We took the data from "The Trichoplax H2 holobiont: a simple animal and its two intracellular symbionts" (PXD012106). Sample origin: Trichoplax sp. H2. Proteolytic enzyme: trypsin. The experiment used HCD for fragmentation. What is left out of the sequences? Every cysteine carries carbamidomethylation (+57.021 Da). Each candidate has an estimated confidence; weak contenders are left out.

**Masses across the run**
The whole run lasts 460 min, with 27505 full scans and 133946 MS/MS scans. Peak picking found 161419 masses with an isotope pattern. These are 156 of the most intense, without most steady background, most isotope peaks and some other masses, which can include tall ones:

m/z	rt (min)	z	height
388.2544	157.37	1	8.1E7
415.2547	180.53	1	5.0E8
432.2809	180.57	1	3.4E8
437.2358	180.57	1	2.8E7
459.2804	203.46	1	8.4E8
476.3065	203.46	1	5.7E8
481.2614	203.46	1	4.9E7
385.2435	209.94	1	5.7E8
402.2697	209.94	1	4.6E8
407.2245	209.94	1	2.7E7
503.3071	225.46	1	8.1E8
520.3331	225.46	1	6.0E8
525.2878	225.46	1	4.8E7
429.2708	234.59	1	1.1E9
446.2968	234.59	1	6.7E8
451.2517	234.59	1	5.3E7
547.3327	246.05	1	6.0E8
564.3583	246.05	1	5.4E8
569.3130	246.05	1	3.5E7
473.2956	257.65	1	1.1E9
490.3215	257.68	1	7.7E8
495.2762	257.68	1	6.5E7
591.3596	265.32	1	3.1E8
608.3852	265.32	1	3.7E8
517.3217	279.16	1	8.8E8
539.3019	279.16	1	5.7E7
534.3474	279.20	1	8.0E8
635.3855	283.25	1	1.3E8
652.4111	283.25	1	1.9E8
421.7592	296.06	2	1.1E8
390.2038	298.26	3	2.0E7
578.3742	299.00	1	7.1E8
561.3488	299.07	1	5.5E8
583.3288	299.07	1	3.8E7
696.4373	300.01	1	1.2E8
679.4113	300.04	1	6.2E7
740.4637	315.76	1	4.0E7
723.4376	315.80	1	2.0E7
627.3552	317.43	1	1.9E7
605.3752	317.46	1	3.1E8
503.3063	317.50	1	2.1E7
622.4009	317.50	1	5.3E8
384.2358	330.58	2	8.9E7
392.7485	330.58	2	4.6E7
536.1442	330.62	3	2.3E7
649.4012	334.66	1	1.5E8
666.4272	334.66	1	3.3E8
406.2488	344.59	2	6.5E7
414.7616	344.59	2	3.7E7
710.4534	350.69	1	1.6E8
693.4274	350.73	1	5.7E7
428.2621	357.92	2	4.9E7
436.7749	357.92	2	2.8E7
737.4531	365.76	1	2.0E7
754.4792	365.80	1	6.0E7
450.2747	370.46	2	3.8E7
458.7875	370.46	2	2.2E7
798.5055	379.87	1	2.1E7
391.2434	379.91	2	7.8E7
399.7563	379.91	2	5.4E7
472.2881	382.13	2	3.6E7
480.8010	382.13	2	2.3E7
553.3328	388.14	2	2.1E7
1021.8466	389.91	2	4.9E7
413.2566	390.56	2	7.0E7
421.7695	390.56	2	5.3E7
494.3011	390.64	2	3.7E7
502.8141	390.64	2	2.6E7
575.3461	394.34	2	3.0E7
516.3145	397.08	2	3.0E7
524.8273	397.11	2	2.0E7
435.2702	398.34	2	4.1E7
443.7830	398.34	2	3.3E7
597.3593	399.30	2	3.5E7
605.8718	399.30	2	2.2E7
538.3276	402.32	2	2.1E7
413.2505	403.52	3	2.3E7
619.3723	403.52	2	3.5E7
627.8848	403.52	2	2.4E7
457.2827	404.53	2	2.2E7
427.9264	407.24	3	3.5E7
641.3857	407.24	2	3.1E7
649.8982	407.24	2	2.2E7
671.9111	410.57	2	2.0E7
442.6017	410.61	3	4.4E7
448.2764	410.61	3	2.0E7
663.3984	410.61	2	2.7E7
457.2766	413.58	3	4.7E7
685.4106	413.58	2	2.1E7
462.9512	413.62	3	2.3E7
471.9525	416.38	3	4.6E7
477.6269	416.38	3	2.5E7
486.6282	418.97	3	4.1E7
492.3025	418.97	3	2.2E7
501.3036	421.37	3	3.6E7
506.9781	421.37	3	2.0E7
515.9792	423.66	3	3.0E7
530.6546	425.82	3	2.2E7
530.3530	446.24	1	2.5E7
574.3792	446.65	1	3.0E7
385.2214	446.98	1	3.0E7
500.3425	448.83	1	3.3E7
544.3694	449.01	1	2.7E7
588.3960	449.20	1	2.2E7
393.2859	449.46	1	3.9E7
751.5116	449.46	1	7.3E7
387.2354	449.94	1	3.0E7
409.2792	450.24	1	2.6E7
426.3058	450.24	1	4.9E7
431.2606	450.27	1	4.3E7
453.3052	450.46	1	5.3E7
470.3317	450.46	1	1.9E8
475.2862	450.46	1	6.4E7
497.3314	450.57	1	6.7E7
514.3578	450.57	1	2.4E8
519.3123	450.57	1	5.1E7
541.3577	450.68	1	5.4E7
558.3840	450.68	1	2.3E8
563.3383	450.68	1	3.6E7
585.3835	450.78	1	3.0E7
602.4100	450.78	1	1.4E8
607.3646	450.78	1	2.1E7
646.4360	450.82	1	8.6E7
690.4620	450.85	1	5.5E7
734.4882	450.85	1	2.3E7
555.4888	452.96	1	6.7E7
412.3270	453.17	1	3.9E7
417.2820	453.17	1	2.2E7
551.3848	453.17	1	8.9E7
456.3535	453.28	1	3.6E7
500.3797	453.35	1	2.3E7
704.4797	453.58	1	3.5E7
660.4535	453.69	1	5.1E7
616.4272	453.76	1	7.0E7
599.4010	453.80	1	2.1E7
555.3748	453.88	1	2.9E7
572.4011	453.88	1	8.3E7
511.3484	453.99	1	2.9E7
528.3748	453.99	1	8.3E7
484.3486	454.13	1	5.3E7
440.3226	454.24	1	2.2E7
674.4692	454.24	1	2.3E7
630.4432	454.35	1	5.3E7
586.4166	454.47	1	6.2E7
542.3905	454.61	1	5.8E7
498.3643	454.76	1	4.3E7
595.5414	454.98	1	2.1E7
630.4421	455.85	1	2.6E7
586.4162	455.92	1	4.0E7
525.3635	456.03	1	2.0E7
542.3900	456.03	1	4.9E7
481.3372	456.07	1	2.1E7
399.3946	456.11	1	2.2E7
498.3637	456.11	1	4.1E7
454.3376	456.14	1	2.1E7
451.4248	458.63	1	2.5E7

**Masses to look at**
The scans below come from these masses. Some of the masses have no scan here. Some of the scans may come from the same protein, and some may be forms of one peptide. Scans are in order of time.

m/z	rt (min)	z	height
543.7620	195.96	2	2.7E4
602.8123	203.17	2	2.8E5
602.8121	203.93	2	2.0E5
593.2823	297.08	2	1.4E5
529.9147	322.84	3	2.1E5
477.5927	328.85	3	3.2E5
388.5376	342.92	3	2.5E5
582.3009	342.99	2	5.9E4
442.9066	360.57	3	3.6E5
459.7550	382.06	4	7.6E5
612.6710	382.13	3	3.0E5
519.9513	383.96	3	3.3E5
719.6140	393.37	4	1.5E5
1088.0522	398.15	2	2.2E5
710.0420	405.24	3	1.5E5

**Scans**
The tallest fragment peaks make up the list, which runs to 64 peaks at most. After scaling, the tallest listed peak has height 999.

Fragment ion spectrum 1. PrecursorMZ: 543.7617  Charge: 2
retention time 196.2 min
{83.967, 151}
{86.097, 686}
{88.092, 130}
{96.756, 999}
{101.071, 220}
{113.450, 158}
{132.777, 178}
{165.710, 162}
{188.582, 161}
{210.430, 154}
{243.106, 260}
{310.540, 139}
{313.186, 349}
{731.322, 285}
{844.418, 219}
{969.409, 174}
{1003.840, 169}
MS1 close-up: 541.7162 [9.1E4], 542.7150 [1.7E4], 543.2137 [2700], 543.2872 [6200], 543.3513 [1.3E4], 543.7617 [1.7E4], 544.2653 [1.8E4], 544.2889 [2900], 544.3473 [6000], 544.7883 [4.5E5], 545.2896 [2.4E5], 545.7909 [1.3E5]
Annotated peaks:
y7	731.322
y8	844.418
b2	243.106
imm(L/I)	86.097
imm(Q)	101.071
Match: NQIDADAPSR
Assignment confidence: 60%
Close rivals: none of these (40%)
From: RRM domain-containing protein (TRIADDRAFT_62320, B3SDG4, Trichoplax adhaerens), if the peptide is right

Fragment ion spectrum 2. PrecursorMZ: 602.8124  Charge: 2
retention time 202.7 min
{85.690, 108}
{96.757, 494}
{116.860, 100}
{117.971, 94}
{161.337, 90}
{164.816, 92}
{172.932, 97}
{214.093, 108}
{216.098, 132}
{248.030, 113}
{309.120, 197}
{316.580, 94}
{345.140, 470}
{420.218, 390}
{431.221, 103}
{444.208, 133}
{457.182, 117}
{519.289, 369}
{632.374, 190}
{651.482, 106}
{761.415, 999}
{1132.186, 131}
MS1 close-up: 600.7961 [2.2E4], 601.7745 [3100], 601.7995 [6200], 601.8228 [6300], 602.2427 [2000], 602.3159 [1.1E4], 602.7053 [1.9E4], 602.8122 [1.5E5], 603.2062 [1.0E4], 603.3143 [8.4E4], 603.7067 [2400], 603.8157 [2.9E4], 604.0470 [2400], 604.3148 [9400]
Annotated peaks:
y4	420.218
y5	519.289
y6	632.374
y7	761.415
b3	345.140
b4	444.208
TN internal	216.098
Match: [Acetyl]-STNVELVSSAR
Assignment confidence: 99%
From: S-formylglutathione hydrolase (TRIADDRAFT_20067, B3RKR2, Trichoplax adhaerens)

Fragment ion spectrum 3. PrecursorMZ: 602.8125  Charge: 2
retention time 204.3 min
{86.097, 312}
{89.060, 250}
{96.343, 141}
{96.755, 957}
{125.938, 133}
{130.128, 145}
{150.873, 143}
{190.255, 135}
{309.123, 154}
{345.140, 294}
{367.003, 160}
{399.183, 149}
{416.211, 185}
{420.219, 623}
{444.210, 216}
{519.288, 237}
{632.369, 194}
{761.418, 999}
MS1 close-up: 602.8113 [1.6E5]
Same precursor as scan 2, but 2 min later. The peaks in common include scan 2's b3, b4, y4, y5, y6 and y7.
Annotated peaks:
y4	420.219
y5	519.288
y6	632.369
y7	761.418
b3	345.140
b4	444.210
a4	416.211
imm(L/I)	86.097
Match: [Acetyl]-STNVELVSSAR
Assignment confidence: 99%
From: S-formylglutathione hydrolase (TRIADDRAFT_20067, B3RKR2, Trichoplax adhaerens)

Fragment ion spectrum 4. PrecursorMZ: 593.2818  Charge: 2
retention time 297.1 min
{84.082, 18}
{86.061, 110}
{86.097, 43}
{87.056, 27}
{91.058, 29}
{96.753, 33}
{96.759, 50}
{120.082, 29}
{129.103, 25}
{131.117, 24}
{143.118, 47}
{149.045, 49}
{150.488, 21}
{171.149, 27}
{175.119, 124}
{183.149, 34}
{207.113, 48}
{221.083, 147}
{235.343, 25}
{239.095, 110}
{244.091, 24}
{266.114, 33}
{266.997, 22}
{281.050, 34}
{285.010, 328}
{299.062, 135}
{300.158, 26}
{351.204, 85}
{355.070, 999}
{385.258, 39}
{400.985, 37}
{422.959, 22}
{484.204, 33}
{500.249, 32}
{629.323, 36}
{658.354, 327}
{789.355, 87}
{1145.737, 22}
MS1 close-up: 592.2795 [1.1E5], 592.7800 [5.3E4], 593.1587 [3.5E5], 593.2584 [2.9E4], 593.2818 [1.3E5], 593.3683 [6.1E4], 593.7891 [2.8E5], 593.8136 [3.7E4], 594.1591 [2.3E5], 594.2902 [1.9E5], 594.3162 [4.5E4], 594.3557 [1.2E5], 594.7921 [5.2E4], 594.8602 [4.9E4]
Annotated peaks:
y1	175.119
y3	385.258
y5	629.323
y6	789.355
y8++	500.249
b3-H2O	266.114
imm(L/I)	86.097
Match: EGPLCDEPIR
Assignment confidence: 90%
From: Tr-type G domain-containing protein (TRIADDRAFT_22861, B3RQS2, Trichoplax adhaerens)

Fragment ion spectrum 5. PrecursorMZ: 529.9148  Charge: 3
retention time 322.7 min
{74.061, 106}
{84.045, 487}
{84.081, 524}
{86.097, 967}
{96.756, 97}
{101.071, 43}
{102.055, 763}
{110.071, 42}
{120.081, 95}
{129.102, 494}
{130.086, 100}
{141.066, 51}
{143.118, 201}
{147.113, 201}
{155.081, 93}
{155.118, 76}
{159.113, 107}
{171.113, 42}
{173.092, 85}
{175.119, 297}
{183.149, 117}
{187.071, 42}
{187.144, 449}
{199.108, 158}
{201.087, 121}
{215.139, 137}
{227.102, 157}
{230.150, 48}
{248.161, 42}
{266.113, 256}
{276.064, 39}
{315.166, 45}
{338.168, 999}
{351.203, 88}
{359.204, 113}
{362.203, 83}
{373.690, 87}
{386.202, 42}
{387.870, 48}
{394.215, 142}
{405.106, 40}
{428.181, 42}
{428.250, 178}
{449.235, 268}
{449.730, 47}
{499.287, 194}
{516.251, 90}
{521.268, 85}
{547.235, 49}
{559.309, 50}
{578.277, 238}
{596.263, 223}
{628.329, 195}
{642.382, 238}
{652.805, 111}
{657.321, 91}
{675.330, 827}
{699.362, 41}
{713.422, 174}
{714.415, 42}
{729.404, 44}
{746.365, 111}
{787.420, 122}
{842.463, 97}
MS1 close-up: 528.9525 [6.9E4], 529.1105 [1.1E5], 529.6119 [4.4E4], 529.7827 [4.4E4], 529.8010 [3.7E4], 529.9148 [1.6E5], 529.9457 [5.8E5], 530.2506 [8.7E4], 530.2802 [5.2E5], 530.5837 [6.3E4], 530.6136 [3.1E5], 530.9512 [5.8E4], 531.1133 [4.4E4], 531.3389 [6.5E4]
Annotated peaks:
y1	147.113
y1++	74.061
y6	787.420
y6++	394.215
y8++	516.251
y9++	596.263
y10++	652.805
b2	187.071
y1-H2O	129.102
y1-NH3	130.086
y7-H2O++	449.730
b3-H2O	266.113
a1	102.055
CDE internal	405.106
imm(E-H2O)	84.045
imm(K-NH3)	84.081
imm(L/I)	86.097
Match: EGPLCDEPIRNCK
Assignment confidence: 99%
From: Tr-type G domain-containing protein (TRIADDRAFT_22861, B3RQS2, Trichoplax adhaerens)
Looks chimeric with: TIKADLAEAPESNTK (3+), giving b2 215.139, y2 248.161, y3 362.203, y4 449.235, y5 578.277, b6 642.382, y6 675.330, b7 713.422, y7 746.365, b8 842.463

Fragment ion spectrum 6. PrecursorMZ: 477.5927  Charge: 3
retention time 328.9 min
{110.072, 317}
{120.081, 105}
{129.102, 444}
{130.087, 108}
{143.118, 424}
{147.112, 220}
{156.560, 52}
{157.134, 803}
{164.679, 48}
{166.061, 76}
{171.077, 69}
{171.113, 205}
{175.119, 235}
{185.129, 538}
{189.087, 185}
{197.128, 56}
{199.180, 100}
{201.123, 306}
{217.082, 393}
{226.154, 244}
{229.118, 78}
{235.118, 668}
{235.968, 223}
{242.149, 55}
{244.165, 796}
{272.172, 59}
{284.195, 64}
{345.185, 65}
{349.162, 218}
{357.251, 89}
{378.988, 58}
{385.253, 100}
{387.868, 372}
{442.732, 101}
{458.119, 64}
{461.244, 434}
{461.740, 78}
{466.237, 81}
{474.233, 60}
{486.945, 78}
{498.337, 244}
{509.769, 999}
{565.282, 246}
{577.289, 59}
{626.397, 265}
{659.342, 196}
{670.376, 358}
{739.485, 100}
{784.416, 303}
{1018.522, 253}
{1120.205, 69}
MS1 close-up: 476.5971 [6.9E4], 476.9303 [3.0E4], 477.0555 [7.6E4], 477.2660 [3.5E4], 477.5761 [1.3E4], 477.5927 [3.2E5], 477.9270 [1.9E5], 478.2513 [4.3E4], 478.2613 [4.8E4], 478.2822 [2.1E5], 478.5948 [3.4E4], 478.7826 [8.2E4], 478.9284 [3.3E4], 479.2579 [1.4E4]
Annotated peaks:
y1	147.112
y2	244.165
y3	357.251
y6	670.376
y7	784.416
y8++	461.244
y9	1018.522
y9++	509.769
y12++	659.342
b2	185.129
b3	284.195
y1-H2O	129.102
y1-NH3	130.087
y2-H2O	226.154
y10-H2O++	565.282
a2	157.134
AV-CO internal	143.118
AV internal	171.113
VE-CO internal	201.123
VE internal	229.118
PH internal	235.118
PHN internal	349.162
imm(H)	110.072
Match: IAVEPHNPSELPK
Assignment confidence: 99%
From: Tr-type G domain-containing protein (TRIADDRAFT_22861, B3RQS2, Trichoplax adhaerens)
Looks chimeric with: SEIQILPR (2+), giving y1 175.119, b2 217.082, y2 272.172, y3 385.253, y4 498.337, y5 626.397, y6 739.485

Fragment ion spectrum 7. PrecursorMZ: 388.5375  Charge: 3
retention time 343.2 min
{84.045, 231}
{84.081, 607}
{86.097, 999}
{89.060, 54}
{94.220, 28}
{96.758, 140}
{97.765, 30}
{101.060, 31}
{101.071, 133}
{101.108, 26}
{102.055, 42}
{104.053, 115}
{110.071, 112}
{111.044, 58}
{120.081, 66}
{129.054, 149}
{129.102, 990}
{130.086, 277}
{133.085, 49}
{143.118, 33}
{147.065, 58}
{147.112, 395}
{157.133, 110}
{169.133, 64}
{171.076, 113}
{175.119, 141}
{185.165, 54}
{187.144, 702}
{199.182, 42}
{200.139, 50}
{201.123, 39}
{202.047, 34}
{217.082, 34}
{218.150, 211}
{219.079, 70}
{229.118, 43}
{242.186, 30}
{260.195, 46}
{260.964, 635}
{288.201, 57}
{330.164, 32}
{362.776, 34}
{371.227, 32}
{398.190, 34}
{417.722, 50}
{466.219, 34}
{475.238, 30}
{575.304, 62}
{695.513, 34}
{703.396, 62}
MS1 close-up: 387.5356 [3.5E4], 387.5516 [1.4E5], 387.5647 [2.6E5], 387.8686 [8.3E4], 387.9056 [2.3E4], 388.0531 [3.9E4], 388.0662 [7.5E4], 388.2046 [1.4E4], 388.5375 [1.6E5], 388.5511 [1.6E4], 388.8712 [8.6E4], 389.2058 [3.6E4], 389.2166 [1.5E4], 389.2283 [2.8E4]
Annotated peaks:
y1	147.112
y2	218.150
y5	575.304
y6	703.396
y7++	417.722
y8++	475.238
b3	330.164
y1-H2O	129.102
y1-NH3	130.086
y2-H2O	200.139
y2-NH3	201.123
a2	187.144
imm(E-H2O)	84.045
imm(K-NH3)	84.081
imm(L/I)	86.097
imm(K)	101.108
imm(E)	102.055
imm(M)	104.053
Match: TLDMKDLEAK
Assignment confidence: 99%
From: Aminotransferase class I/classII large domain-containing protein (TRIADDRAFT_58556, B3S311, Trichoplax adhaerens)

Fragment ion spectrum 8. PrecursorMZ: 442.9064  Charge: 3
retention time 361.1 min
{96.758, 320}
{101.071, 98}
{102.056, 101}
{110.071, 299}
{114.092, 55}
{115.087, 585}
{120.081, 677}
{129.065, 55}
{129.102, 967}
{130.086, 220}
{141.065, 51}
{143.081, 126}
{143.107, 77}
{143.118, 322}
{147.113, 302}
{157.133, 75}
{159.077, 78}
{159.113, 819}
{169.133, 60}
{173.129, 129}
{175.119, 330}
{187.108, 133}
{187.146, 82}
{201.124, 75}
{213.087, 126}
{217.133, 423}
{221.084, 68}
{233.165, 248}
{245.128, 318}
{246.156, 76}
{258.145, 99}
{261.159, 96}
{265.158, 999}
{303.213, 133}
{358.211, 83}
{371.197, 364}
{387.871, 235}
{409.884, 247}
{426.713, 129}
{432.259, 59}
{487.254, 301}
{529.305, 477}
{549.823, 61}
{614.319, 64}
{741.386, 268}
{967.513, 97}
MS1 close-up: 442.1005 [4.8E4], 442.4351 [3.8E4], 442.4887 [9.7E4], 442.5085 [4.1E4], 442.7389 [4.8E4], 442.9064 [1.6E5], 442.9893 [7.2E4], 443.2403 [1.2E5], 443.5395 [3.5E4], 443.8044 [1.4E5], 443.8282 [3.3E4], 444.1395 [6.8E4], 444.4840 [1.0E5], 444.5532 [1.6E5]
Annotated peaks:
y1	175.119
y2	303.213
y3	432.259
y4	529.305
y4++	265.158
y6	741.386
y6++	371.197
y10++	614.319
y10+++	409.884
y7-H2O++	426.713
a2	169.133
PFL internal	358.211
PFLE internal	487.254
imm(E)	102.056
imm(F)	120.081
Match: VPFLEPDPEKR
Assignment confidence: 99%
From: glutathione transferase (TRIADDRAFT_63816, B3RU75, Trichoplax adhaerens)

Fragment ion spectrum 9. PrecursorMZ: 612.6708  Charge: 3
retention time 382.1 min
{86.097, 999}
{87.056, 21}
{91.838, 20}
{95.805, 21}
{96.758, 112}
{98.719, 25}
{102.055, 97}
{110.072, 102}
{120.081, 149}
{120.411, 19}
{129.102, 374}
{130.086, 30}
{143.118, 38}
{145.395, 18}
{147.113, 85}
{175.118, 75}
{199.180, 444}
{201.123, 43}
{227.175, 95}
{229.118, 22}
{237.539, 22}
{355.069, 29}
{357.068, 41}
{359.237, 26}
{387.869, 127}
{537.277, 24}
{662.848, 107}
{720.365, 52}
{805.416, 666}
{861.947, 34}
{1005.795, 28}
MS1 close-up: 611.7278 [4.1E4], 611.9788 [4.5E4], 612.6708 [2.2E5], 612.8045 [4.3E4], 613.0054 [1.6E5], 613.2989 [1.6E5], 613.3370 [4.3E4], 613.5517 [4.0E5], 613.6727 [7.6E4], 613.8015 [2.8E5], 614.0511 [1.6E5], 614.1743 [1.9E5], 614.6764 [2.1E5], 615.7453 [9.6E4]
Annotated peaks:
y1	175.118
y3	359.237
y11++	662.848
y12++	720.365
y14++	805.416
y14+++	537.277
b2	227.175
a2	199.180
LD-CO internal	201.123
LD internal	229.118
imm(L/I)	86.097
imm(E)	102.055
imm(H)	110.072
Match: LIGLDIHRETEAEIAR
Assignment confidence: 90%
From: Aminotransferase class I/classII large domain-containing protein (TRIADDRAFT_58556, B3S311, Trichoplax adhaerens)

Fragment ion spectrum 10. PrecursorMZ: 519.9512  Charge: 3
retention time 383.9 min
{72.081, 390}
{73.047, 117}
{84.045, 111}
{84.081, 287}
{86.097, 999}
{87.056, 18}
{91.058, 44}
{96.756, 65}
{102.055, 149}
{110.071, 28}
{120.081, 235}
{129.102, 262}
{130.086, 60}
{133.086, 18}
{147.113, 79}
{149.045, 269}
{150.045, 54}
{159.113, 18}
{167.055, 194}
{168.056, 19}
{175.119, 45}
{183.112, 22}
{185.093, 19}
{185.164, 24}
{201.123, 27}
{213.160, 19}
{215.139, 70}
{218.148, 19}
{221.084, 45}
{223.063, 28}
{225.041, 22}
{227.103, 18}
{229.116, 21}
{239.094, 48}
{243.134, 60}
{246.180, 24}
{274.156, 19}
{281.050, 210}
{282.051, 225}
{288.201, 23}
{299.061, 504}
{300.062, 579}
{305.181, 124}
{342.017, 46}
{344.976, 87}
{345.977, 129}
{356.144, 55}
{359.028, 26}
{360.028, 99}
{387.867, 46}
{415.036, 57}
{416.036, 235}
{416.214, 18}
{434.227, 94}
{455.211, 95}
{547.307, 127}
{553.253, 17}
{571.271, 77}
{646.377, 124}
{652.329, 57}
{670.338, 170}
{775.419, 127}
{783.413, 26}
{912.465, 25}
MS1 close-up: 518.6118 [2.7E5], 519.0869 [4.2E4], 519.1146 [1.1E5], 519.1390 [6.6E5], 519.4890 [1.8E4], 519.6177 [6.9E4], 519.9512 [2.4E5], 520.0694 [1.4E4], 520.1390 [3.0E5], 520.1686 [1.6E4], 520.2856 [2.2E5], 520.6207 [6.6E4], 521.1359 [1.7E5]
Annotated peaks:
y1	147.113
y2	218.148
y3	305.181
y4	434.227
y5	547.307
y5++	274.156
y6	646.377
y7	775.419
b5	571.271
b6	670.338
b7	783.413
b8	912.465
y1-H2O	129.102
y1-NH3	130.086
y2-NH3	201.123
y4-H2O	416.214
b5-H2O	553.253
b6-H2O	652.329
PEE internal	356.144
PEEV internal	455.211
imm(V)	72.081
imm(E-H2O)	84.045
imm(K-NH3)	84.081
imm(L/I)	86.097
imm(E)	102.055
Match: KSPEEVIEVLESAK
Assignment confidence: 99%
From: Nuclear cap-binding protein subunit 1 (TRIADDRAFT_54475, B3RS52, Trichoplax adhaerens)

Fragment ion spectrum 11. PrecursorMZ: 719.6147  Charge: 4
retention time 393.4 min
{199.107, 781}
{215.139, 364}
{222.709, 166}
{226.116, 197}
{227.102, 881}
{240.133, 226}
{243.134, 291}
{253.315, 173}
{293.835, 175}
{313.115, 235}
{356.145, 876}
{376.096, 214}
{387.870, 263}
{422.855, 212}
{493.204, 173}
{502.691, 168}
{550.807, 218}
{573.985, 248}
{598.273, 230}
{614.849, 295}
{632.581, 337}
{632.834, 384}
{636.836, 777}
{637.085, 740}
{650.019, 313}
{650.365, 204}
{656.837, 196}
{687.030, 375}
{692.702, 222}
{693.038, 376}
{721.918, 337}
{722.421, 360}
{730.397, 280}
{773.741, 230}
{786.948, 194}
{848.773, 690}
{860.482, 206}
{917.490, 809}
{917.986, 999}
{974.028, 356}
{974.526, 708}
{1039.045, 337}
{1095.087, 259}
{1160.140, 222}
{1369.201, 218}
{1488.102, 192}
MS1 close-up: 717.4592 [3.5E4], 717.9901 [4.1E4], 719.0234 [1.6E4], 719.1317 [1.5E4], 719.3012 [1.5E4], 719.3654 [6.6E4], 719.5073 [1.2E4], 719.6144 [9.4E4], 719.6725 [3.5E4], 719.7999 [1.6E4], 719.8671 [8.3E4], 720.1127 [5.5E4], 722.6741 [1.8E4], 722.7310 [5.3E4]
Annotated peaks:
y9++	550.807
y10++	614.849
y12++	721.918
y15++	917.490
y16++	974.028
y17+++	692.702
y18++	1095.087
y18+++	730.397
y21+++	848.773
y21++++	636.836
b3-H2O	313.115
PEE internal	356.145
PEEIE internal	598.273
y21++++ isotope	637.085
y17+++ isotope	693.038
y12++ isotope	722.421
y15++ isotope	917.986
y16++ isotope	974.526
Match: ESNPEEIEIDFETLKPSTLRELER at M+1
Assignment confidence: 90%
From: Uncharacterized protein (TRIADDRAFT_20501, B3RN78, Trichoplax adhaerens)

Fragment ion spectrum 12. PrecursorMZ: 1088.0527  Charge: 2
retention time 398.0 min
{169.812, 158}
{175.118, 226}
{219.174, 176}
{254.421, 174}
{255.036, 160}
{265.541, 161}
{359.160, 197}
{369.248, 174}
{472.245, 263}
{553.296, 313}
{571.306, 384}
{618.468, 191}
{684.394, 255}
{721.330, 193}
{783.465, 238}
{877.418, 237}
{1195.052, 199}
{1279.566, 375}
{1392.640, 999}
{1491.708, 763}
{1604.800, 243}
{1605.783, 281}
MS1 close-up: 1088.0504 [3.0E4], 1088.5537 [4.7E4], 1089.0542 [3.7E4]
Annotated peaks:
y1	175.118
y6	721.330
y8	877.418
y12	1279.566
y13	1392.640
y14	1491.708
y15	1604.800
b5	472.245
b6	571.306
b7	684.394
b8	783.465
b6-H2O	553.296
GVVL internal	369.248
Match: LSDGVVLVIDASEGVMANTER
Assignment confidence: 90%
From: Tr-type G domain-containing protein (TRIADDRAFT_22861, B3RQS2, Trichoplax adhaerens)

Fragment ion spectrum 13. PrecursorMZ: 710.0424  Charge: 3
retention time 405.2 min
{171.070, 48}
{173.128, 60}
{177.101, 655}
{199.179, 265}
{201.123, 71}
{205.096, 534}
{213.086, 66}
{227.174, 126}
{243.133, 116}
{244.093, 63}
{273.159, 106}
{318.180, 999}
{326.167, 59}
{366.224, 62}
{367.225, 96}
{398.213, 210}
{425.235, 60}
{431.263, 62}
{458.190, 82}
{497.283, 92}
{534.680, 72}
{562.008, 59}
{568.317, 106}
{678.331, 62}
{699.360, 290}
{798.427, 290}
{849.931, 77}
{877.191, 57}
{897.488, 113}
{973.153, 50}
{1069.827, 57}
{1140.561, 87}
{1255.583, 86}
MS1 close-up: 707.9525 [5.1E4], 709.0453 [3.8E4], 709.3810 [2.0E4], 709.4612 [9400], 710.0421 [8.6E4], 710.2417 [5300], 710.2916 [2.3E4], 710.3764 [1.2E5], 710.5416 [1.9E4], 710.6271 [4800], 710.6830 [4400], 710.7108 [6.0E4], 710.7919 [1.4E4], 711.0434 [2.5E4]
Annotated peaks:
y3	398.213
y4	497.283
y5	568.317
y6	699.360
y7	798.427
y8	897.488
b2	205.096
b3	318.180
b4	431.263
a2	177.101
TV-CO internal	173.128
LI-CO internal	199.179
TV internal	201.123
LI internal	227.174
LE internal	243.133
NE internal	244.093
Match: GFLILETVDNEVVMAVNHK
Assignment confidence: 99%
From: VPS10 domain-containing protein (TRIADDRAFT_58583, B3S339, Trichoplax adhaerens)

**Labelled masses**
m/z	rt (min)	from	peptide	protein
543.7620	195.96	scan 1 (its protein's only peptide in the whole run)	NQIDADAPSR (uncertain)	RRM domain-containing protein (B3SDG4), if the peptide is right (rests on one peptide)
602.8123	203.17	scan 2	[Acetyl]-STNVELVSSAR	S-formylglutathione hydrolase (B3RKR2)
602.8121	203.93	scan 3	[Acetyl]-STNVELVSSAR	S-formylglutathione hydrolase (B3RKR2)
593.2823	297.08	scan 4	EGPLCDEPIR	Tr-type G domain-containing protein (B3RQS2)
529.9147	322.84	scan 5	EGPLCDEPIRNCK	Tr-type G domain-containing protein (B3RQS2)
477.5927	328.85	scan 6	IAVEPHNPSELPK	Tr-type G domain-containing protein (B3RQS2)
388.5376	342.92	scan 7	TLDMKDLEAK	Aminotransferase class I/classII large domain-containing protein (B3S311)
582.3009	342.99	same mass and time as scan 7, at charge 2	TLDMKDLEAK	Aminotransferase class I/classII large domain-containing protein (B3S311)
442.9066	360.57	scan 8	VPFLEPDPEKR	glutathione transferase (B3RU75)
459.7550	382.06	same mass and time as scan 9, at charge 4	LIGLDIHRETEAEIAR	Aminotransferase class I/classII large domain-containing protein (B3S311)
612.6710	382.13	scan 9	LIGLDIHRETEAEIAR	Aminotransferase class I/classII large domain-containing protein (B3S311)
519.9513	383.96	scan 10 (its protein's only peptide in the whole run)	KSPEEVIEVLESAK	Nuclear cap-binding protein subunit 1 (B3RS52) (rests on one peptide)
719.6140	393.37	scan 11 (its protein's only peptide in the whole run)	ESNPEEIEIDFETLKPSTLRELER at M+1	Uncharacterized protein (B3RN78) (rests on one peptide)
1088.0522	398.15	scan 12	LSDGVVLVIDASEGVMANTER	Tr-type G domain-containing protein (B3RQS2)
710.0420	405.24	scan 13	GFLILETVDNEVVMAVNHK	VPS10 domain-containing protein (B3S339)

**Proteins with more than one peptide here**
- Scans 4, 5, 6 and 12: 4 peptides of Tr-type G domain-containing protein (TRIADDRAFT_22861, B3RQS2, Trichoplax adhaerens). These scans cover residues 221-241, 591-603 and 777-789 of its 968 residues.
- Scans 7 and 9: 2 peptides of Aminotransferase class I/classII large domain-containing protein (TRIADDRAFT_58556, B3S311, Trichoplax adhaerens). These scans cover residues 111-126 and 182-191 of its 221 residues.